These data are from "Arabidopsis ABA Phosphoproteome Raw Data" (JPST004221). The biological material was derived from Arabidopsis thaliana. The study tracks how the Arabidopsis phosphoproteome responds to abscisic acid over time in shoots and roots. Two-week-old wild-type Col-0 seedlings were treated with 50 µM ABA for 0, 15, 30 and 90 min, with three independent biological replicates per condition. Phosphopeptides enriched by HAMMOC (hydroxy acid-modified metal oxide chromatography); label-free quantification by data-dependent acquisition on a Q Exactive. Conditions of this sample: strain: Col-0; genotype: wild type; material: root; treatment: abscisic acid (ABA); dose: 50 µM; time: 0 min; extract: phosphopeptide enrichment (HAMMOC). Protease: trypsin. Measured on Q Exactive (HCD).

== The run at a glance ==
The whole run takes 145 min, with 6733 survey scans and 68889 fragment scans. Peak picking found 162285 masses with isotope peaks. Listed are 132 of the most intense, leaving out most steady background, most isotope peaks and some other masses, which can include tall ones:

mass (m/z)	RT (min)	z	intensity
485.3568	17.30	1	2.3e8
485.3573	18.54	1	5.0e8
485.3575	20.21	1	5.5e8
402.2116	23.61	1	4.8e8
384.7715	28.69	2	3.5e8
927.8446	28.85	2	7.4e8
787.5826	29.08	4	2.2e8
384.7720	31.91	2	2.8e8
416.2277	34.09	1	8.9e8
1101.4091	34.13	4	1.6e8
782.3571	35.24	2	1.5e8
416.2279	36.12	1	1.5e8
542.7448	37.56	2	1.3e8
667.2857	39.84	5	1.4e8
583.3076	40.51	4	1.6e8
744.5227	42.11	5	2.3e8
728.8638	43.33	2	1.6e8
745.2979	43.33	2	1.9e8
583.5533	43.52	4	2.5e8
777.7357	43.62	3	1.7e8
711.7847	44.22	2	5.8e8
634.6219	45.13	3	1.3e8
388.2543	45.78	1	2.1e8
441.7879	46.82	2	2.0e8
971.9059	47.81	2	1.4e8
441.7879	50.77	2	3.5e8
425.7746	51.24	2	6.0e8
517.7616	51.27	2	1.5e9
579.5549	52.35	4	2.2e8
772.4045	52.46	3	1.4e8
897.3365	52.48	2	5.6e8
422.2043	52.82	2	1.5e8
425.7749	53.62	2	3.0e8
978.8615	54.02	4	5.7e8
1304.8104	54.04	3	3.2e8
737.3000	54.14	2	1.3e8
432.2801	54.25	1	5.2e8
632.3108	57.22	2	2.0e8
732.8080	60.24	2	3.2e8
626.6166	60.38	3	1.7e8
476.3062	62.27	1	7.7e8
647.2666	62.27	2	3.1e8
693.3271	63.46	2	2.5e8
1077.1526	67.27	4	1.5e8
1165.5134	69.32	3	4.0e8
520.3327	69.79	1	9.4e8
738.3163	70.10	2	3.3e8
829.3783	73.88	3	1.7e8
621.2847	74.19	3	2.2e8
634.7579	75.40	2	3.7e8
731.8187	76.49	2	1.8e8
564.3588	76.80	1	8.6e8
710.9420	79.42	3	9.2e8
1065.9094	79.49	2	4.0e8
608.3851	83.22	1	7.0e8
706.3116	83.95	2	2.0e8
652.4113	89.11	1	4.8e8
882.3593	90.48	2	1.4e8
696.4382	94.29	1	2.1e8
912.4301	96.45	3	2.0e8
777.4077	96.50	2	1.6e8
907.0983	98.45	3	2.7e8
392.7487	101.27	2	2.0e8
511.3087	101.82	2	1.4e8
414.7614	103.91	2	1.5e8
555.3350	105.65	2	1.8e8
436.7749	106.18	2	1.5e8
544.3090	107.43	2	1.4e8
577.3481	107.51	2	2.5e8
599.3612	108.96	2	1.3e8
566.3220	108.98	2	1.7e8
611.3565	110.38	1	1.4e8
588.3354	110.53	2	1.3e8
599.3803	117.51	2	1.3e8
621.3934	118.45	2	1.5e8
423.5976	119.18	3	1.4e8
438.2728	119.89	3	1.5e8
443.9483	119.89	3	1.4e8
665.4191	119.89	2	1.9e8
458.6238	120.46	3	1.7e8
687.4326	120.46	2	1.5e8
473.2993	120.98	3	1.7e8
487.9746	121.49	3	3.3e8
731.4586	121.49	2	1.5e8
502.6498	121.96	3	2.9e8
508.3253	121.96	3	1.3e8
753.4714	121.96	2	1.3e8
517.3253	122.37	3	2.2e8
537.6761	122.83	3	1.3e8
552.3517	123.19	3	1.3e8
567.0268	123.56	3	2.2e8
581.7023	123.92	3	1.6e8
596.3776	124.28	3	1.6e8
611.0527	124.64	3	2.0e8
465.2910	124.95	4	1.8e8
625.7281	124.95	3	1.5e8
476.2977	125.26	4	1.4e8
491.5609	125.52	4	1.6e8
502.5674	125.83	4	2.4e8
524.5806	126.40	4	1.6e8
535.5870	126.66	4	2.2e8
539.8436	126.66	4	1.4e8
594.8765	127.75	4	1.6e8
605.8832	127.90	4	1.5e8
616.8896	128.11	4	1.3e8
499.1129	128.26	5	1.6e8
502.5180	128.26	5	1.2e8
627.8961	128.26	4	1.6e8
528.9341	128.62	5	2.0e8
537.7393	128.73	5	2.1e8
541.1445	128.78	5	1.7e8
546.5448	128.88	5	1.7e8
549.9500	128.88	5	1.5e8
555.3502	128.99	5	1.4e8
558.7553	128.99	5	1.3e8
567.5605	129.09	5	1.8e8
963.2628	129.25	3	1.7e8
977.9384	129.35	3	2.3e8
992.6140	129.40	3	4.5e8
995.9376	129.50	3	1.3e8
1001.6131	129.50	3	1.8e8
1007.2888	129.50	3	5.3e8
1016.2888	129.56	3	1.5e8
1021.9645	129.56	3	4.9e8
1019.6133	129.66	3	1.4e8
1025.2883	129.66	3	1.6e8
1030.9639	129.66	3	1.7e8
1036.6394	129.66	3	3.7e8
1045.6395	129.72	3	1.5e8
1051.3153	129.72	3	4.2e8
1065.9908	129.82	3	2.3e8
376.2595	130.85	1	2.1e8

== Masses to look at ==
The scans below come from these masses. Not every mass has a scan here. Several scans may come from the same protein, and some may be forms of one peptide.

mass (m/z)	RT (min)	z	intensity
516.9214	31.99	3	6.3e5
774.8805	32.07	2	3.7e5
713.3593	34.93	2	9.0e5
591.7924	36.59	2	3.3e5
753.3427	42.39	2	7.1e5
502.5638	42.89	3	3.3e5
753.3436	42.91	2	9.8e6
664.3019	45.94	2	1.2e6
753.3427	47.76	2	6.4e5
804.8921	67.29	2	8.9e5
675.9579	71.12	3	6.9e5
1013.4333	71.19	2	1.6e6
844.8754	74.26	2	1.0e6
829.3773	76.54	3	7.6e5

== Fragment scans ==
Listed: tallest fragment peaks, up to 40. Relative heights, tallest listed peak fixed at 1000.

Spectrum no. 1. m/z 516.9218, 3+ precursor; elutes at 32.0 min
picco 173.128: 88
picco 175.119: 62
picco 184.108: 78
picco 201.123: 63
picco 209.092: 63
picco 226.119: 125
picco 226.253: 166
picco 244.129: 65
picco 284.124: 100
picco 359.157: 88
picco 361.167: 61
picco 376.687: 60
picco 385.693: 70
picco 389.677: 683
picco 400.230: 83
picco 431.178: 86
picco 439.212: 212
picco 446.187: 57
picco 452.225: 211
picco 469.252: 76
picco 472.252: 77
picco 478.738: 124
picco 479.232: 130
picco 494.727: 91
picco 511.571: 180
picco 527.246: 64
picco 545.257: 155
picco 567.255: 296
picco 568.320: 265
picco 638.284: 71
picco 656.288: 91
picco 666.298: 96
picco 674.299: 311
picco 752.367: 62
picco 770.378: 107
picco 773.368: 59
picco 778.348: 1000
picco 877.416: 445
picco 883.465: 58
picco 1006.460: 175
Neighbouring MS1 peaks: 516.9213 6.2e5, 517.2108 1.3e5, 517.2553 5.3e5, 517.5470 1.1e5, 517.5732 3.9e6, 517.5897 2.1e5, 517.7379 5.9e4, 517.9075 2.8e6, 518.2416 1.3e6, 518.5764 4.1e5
Peptide: KASGAGPNSLVS[Phospho]PQR (prob. 90%)
From: RPM1-interacting protein 4 (RIN4) family protein (MDC12.24, Q9FMJ6)
Assigned peaks:
  175.119 y(1)
  400.230 y(3)
  666.298 y(5)
  472.252 b(6)
  770.378 b(9)
  385.693 b(9)²⁺
  883.465 b(10)
  469.252 y(4)-H3PO4
  568.320 y(5)-H3PO4
  752.367 b(9)-H2O
  376.687 b(9)-H2O²⁺

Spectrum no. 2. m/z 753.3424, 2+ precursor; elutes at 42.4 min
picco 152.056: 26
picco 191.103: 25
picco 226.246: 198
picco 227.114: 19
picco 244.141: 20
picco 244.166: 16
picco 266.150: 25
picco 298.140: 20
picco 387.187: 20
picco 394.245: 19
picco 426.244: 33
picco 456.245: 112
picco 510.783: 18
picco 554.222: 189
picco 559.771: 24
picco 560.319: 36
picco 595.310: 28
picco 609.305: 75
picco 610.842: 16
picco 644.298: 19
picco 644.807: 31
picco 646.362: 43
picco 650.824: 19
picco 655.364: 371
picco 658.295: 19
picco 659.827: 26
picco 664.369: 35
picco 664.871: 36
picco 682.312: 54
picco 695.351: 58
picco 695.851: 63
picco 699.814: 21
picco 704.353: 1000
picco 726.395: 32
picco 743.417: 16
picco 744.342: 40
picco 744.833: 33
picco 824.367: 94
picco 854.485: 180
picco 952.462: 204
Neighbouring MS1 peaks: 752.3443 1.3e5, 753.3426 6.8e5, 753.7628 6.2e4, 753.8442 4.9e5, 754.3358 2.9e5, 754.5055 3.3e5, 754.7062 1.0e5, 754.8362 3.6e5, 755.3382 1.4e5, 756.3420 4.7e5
Peptide: SRLS[Phospho]SAAAKPS[Phospho]VTA (prob. 65%); or SRLSS[Phospho]AAAKPS[Phospho]VTA (prob. 30%)
Same sequence; the site is what is uncertain.
From: Small ribosomal subunit protein eS6z (RPS6A, O48549)
Assigned peaks, assuming the first:
  191.103 y(2)
  554.222 y(5)
  682.312 y(6)
  244.141 b(2)
  824.367 b(8)
  952.462 b(9)
  658.295 b(12)²⁺
  456.245 y(5)-H3PO4
  227.114 b(2)-NH3
  426.244 b(4)-H3PO4
  726.395 b(8)-H3PO4
  854.485 b(9)-H3PO4
  559.771 b(11)-H3PO4²⁺
  609.305 b(12)-H3PO4²⁺
  659.827 b(13)-H3PO4²⁺
  699.814 b(13)-H2O²⁺
  704.353 precursor-H3PO4²⁺
  744.342 precursor-H2O²⁺
  744.833 precursor-NH3²⁺

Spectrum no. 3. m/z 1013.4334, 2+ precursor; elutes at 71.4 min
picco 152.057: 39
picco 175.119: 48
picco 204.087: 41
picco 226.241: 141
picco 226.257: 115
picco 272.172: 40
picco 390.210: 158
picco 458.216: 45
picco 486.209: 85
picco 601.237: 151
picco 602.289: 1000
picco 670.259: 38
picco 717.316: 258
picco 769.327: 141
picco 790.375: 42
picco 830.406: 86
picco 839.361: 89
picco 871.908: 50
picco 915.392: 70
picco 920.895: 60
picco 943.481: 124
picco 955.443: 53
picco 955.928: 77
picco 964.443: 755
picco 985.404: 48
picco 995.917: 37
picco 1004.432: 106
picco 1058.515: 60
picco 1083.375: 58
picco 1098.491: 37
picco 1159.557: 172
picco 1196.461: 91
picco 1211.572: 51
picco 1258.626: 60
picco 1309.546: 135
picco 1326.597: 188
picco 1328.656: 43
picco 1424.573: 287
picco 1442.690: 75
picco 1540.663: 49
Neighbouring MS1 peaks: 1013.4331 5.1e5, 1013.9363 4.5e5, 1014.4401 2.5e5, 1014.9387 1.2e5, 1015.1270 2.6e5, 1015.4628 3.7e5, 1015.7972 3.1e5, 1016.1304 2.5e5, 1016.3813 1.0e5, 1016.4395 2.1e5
Peptide: GQYHDS[Phospho]VTDIIDPDQSR (prob. 99%)
From: Ras-related protein RABG2 (RABG2, Q9SJ11)
Assigned peaks:
  175.119 y(1)
  390.210 y(3)
  602.289 y(5)
  717.316 y(6)
  830.406 y(7)
  943.481 y(8)
  1058.515 y(9)
  1159.557 y(10)
  1258.626 y(11)
  1540.663 y(13)
  839.361 y(14)²⁺
  920.895 y(15)²⁺
  486.209 b(4)
  601.237 b(5)
  1083.375 b(9)
  1196.461 b(10)
  1309.546 b(11)
  1424.573 b(12)
  790.375 y(14)-H3PO4²⁺
  871.908 y(15)-H3PO4²⁺
  670.259 b(6)-H3PO4
  769.327 b(7)-H3PO4
  985.404 b(9)-H3PO4
  1098.491 b(10)-H3PO4
  1211.572 b(11)-H3PO4
  1326.597 b(12)-H3PO4
  458.216 a(4)
  964.443 precursor-H3PO4²⁺
  1004.432 precursor-H2O²⁺

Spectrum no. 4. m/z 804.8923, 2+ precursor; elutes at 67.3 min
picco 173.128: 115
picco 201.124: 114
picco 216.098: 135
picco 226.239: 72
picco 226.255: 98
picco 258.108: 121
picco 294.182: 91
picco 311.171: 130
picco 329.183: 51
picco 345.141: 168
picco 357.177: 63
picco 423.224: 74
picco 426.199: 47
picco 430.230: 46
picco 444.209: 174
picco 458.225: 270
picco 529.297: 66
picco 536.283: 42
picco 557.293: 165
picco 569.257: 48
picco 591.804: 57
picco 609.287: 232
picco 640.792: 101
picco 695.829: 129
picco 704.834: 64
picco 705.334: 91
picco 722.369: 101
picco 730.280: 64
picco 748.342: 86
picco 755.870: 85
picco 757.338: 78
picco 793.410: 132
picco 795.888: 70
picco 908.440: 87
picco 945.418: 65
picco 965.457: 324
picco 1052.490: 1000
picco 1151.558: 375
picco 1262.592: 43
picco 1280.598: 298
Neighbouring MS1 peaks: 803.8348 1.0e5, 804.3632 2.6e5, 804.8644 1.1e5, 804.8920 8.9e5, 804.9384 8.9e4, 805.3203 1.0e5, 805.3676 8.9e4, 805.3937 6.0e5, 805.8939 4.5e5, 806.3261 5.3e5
Peptide: ISQEVSGDALGEEFK (prob. 65%); or LSQEVSGDALGEEFK (prob. 30%)
The I/L forms fit the peaks equally well.
From: Small ribosomal subunit protein eS6z (RPS6A, O48549) (or a close relative)
Assigned peaks, assuming the first:
  294.182 y(2)
  423.224 y(3)
  609.287 y(5)
  722.369 y(6)
  793.410 y(7)
  908.440 y(8)
  965.457 y(9)
  1052.490 y(10)
  1151.558 y(11)
  1280.598 y(12)
  704.834 y(13)²⁺
  201.124 b(2)
  329.183 b(3)
  458.225 b(4)
  557.293 b(5)
  1262.592 y(12)-H2O
  695.829 y(13)-H2O²⁺
  311.171 b(3)-H2O
  173.128 a(2)
  430.230 a(4)
  529.297 a(5)
  795.888 precursor-H2O²⁺
  216.098 SQ internal
  258.108 QE internal
  345.141 SQE internal
  357.177 QEV internal
  444.209 SQEV internal
  705.334 y(13)²⁺ M+1

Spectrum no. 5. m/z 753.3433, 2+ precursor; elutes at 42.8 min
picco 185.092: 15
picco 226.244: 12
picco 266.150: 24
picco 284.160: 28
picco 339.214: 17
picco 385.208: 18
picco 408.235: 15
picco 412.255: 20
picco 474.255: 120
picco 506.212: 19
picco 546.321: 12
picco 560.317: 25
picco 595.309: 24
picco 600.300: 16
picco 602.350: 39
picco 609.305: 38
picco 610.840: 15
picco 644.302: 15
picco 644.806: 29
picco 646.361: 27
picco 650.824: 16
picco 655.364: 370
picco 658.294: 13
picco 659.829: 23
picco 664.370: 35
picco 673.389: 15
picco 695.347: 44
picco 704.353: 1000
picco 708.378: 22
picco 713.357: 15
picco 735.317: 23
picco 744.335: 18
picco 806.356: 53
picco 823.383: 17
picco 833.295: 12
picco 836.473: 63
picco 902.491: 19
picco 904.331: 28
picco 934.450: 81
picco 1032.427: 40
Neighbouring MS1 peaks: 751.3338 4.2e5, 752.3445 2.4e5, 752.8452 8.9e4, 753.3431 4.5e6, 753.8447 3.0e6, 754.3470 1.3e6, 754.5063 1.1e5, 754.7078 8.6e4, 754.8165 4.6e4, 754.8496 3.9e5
Peptide: S[Phospho]RLS[Phospho]SAAAKPSVTA (prob. 95%)
From: Small ribosomal subunit protein eS6z (RPS6A, O48549)
Assigned peaks:
  474.255 y(5)
  602.350 y(6)
  673.389 y(7)
  408.235 y(9)²⁺
  902.491 y(10)
  833.295 b(7)
  904.331 b(8)
  1032.427 b(9)
  658.294 b(12)²⁺
  339.214 b(3)-H3PO4
  506.212 b(4)-H3PO4
  735.317 b(7)-H3PO4
  806.356 b(8)-H3PO4
  934.450 b(9)-H3PO4
  609.305 b(12)-H3PO4²⁺
  659.829 b(13)-H3PO4²⁺
  704.353 precursor-H3PO4²⁺
  744.335 precursor-H2O²⁺
  185.092 PS internal
  266.150 PSV-H2O internal
  284.160 PSV internal
  385.208 PSVT internal
  412.255 KPSV internal

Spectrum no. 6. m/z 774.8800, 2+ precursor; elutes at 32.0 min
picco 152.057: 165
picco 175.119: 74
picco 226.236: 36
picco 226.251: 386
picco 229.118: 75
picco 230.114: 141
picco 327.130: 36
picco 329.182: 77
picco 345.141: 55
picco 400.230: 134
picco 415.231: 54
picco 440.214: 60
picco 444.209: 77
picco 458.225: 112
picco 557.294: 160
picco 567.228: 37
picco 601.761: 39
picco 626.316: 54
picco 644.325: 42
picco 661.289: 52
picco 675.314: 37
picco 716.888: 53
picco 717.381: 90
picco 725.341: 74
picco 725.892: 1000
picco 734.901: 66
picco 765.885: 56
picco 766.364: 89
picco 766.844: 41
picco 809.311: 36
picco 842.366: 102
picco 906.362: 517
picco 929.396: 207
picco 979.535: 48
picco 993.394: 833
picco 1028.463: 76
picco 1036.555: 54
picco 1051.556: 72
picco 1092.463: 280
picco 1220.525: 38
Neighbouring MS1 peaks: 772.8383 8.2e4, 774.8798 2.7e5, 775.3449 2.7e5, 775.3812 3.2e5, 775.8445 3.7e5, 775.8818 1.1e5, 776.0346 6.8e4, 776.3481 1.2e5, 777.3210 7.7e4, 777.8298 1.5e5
Peptide: KASGAGPNSLVS[Phospho]PQR (prob. 85%)
From: RPM1-interacting protein 4 (RIN4) family protein (MDC12.24, Q9FMJ6)
Assigned peaks:
  175.119 y(1)
  400.230 y(3)
  567.228 y(4)
  675.314 y(13)²⁺
  415.231 b(5)
  979.535 y(9)-H3PO4
  1036.555 y(10)-H3PO4
  1051.556 b(12)-H3PO4
  725.892 precursor-H3PO4²⁺
  766.364 precursor-NH3²⁺
Apparently also in the isolation window: IDTQVSPEEM[Oxidation]NDR (2+, m/z 775.34): b(2) 229.118, b(4) 458.225, b(5) 557.294, b(6) 644.325, y(6) 809.311, y(7) 906.362, y(8) 993.394, y(9) 1092.463, y(10) 1220.525

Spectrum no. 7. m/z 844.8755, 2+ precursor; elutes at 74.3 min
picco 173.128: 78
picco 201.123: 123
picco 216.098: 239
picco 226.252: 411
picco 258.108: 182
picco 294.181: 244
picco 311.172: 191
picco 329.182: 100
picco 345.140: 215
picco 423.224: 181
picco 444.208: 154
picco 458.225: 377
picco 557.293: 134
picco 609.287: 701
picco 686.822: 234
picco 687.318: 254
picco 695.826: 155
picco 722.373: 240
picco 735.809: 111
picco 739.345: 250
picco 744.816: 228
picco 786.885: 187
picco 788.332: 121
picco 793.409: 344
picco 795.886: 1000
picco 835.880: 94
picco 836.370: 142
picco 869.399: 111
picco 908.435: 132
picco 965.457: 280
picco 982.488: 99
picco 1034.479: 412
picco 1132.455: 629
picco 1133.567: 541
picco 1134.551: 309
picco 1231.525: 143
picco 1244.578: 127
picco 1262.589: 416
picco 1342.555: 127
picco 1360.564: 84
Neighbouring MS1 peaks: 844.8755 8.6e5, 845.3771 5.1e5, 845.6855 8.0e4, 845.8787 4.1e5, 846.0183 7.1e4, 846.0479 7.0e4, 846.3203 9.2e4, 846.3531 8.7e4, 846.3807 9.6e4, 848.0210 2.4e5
Peptide: ISQEVS[Phospho]GDALGEEFK (prob. 65%); or LSQEVS[Phospho]GDALGEEFK (prob. 30%)
The I/L forms fit the peaks equally well.
From: Small ribosomal subunit protein eS6z (RPS6A, O48549) (or a close relative)
Assigned peaks, assuming the first:
  294.181 y(2)
  423.224 y(3)
  609.287 y(5)
  722.373 y(6)
  793.409 y(7)
  908.435 y(8)
  965.457 y(9)
  1132.455 y(10)
  1231.525 y(11)
  1360.564 y(12)
  744.816 y(13)²⁺
  788.332 y(14)²⁺
  201.123 b(2)
  329.182 b(3)
  458.225 b(4)
  557.293 b(5)
  1034.479 y(10)-H3PO4
  1262.589 y(12)-H3PO4
  1342.555 y(12)-H2O
  695.826 y(13)-H3PO4²⁺
  735.809 y(13)-H2O²⁺
  739.345 y(14)-H3PO4²⁺
  311.172 b(3)-H2O
  869.399 b(9)-H3PO4
  982.488 b(10)-H3PO4
  173.128 a(2)
  795.886 precursor-H3PO4²⁺
  216.098 SQ internal
  258.108 QE internal
  345.140 SQE internal
  444.208 SQEV internal

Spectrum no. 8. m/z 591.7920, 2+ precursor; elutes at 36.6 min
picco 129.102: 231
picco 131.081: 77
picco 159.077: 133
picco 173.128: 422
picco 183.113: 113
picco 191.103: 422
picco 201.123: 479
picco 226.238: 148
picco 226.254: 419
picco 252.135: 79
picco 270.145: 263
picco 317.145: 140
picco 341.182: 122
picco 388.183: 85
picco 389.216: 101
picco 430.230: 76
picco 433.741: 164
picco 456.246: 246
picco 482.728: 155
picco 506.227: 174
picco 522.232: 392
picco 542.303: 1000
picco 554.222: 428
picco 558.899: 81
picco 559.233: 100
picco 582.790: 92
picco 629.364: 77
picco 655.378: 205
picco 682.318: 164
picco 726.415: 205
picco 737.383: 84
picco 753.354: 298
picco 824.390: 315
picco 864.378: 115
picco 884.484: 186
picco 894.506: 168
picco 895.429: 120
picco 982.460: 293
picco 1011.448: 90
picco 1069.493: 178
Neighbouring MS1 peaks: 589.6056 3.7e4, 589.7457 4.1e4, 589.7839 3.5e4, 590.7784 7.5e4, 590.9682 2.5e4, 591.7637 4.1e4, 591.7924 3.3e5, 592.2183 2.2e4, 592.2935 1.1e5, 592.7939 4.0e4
Peptide: LSSAAAKPS[Phospho]VTA (prob. 98%)
From: Small ribosomal subunit protein eS6z (RPS6A, O48549)
Assigned peaks:
  191.103 y(2)
  554.222 y(5)
  682.318 y(6)
  753.354 y(7)
  824.390 y(8)
  895.429 y(9)
  982.460 y(10)
  1069.493 y(11)
  201.123 b(2)
  430.230 b(5)
  629.364 b(7)
  726.415 b(8)
  456.246 y(5)-H3PO4
  655.378 y(7)-H3PO4
  884.484 y(10)-H3PO4
  482.728 y(10)-H2O²⁺
  183.113 b(2)-H2O
  270.145 b(3)-H2O
  341.182 b(4)-H2O
  894.506 b(10)-H3PO4
  173.128 a(2)
  582.790 precursor-H2O²⁺
  131.081 SA-CO internal
  159.077 SA internal
  317.145 SSAA internal

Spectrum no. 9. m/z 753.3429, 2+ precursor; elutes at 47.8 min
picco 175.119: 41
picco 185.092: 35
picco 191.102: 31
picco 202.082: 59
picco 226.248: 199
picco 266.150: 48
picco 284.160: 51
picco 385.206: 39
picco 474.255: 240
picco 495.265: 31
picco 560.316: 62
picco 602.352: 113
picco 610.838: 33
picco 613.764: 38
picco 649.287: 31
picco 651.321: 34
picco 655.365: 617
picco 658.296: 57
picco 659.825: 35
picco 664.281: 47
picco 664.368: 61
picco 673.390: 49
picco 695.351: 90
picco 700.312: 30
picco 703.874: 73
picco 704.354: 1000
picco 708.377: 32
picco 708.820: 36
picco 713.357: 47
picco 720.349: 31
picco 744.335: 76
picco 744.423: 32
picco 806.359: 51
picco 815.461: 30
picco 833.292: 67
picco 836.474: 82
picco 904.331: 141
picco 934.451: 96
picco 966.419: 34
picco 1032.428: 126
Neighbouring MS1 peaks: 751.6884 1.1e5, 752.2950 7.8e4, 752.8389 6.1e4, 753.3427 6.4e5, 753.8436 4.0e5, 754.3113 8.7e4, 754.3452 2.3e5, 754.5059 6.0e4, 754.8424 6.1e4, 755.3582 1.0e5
Peptide: SRLS[Phospho]S[Phospho]AAAKPSVTA (prob. 35%); or S[Phospho]RLSS[Phospho]AAAKPSVTA (prob. 35%); or S[Phospho]RLS[Phospho]SAAAKPSVTA (prob. 30%)
Same sequence; the site is what is uncertain.
From: Small ribosomal subunit protein eS6z (RPS6A, O48549)
Assigned peaks, assuming the first:
  191.102 y(2)
  474.255 y(5)
  602.352 y(6)
  673.390 y(7)
  744.423 y(8)
  815.461 y(9)
  833.292 b(7)
  904.331 b(8)
  1032.428 b(9)
  658.296 b(12)²⁺
  708.820 b(13)²⁺
  664.281 b(6)-H3PO4
  806.359 b(8)-H3PO4
  934.451 b(9)-H3PO4
  649.287 b(12)-H2O²⁺
  659.825 b(13)-H3PO4²⁺
  700.312 b(13)-NH3²⁺
  704.354 precursor-H3PO4²⁺
  744.335 precursor-H2O²⁺
  185.092 PS internal
  266.150 PSV-H2O internal
  284.160 PSV internal
  385.206 PSVT internal

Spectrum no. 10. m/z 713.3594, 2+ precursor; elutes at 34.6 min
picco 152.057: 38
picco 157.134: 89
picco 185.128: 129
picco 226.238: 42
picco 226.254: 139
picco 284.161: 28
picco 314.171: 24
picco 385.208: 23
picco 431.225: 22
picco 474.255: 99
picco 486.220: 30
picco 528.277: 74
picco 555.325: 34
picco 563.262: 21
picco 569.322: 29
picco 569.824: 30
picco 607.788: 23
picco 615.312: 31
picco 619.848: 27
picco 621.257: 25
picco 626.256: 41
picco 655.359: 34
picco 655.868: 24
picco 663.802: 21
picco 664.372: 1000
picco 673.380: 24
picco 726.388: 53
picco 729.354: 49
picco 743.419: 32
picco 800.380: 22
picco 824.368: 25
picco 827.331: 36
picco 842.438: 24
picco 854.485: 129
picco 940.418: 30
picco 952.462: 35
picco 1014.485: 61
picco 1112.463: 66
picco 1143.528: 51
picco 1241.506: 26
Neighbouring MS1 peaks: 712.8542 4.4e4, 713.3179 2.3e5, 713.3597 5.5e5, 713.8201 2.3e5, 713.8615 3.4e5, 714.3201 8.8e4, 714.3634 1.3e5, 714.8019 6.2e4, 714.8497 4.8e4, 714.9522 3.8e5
Peptide: S[Phospho]RLSSAAAKPSVTA (prob. 35%); or SRLSS[Phospho]AAAKPSVTA (prob. 30%); or SRLS[Phospho]SAAAKPSVTA (prob. 25%)
Same sequence; the site is what is uncertain.
From: Small ribosomal subunit protein eS6z (RPS6A, O48549)
Assigned peaks, assuming the first:
  474.255 y(5)
  673.380 y(7)
  824.368 b(8)
  952.462 b(9)
  655.359 b(7)-H3PO4
  726.388 b(8)-H3PO4
  854.485 b(9)-H3PO4
  569.322 b(12)-H3PO4²⁺
  619.848 b(13)-H3PO4²⁺
  664.372 precursor-H3PO4²⁺
  284.161 PSV internal
  385.208 PSVT internal
  569.824 b(12)-H3PO4²⁺ M+1

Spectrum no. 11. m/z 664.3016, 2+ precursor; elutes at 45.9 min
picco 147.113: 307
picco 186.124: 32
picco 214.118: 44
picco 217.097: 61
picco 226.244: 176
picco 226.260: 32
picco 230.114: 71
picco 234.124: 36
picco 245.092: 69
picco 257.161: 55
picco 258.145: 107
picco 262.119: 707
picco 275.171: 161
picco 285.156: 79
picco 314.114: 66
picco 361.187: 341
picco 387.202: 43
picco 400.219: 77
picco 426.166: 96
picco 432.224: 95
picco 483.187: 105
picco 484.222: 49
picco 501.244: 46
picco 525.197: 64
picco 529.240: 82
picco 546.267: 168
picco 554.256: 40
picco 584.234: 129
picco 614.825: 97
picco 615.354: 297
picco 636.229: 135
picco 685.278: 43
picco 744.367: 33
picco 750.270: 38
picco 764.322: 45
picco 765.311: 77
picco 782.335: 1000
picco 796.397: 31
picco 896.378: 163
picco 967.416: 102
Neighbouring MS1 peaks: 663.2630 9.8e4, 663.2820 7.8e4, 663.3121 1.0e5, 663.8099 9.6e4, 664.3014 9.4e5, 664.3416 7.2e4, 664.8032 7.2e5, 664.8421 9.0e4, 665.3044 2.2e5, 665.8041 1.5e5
Peptide: FNVANPTTGC[Trioxidation]QK (prob. 90%)
From: Small ribosomal subunit protein eS6z (RPS6A, O48549) (or a close relative)
Assigned peaks:
  147.113 y(1)
  275.171 y(2)
  426.166 y(3)
  483.187 y(4)
  584.234 y(5)
  685.278 y(6)
  782.335 y(7)
  896.378 y(8)
  967.416 y(9)
  262.119 b(2)
  361.187 b(3)
  432.224 b(4)
  546.267 b(5)
  744.367 b(7)
  257.161 y(2)-H2O
  258.145 y(2)-NH3
  764.322 y(7)-H2O
  765.311 y(7)-NH3
  245.092 b(2)-NH3
  529.240 b(5)-NH3
  234.124 a(2)
  186.124 NV-CO internal
  214.118 NV internal
  285.156 NVA internal
  636.229 PTTGC[Trioxidation]Q internal

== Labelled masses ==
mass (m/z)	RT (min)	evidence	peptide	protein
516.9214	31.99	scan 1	KASGAGPNSLVS[Phospho]PQR	MDC12.24
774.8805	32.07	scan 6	KASGAGPNSLVS[Phospho]PQR	MDC12.24
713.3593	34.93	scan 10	S[Phospho]RLSSAAAKPSVTA (site uncertain)	RPS6A
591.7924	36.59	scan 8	LSSAAAKPS[Phospho]VTA	RPS6A
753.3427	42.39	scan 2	SRLS[Phospho]SAAAKPS[Phospho]VTA (site uncertain)	RPS6A
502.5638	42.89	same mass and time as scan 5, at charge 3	S[Phospho]RLS[Phospho]SAAAKPSVTA	RPS6A
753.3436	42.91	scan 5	S[Phospho]RLS[Phospho]SAAAKPSVTA	RPS6A
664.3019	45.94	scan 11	FNVANPTTGC[Trioxidation]QK	RPS6A (or a close relative)
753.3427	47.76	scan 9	SRLS[Phospho]S[Phospho]AAAKPSVTA (site uncertain)	RPS6A
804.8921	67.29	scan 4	ISQEVSGDALGEEFK (I or L uncertain)	RPS6A (or a close relative)
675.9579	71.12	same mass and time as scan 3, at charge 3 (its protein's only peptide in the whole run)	GQYHDS[Phospho]VTDIIDPDQSR	RABG2 (rests on one peptide)
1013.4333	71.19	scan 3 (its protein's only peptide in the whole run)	GQYHDS[Phospho]VTDIIDPDQSR	RABG2 (rests on one peptide)
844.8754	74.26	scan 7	ISQEVS[Phospho]GDALGEEFK (I or L uncertain)	RPS6A (or a close relative)
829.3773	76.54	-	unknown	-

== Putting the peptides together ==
- Scans 2, 4, 5, 7, 8, 9, 10 and 11: 4 peptides of Small ribosomal subunit protein eS6z (RPS6A, O48549). These scans cover residues 3-14, 32-46 and 237-250 of its 250 residues. 2 of the peptides could also come from a close relative.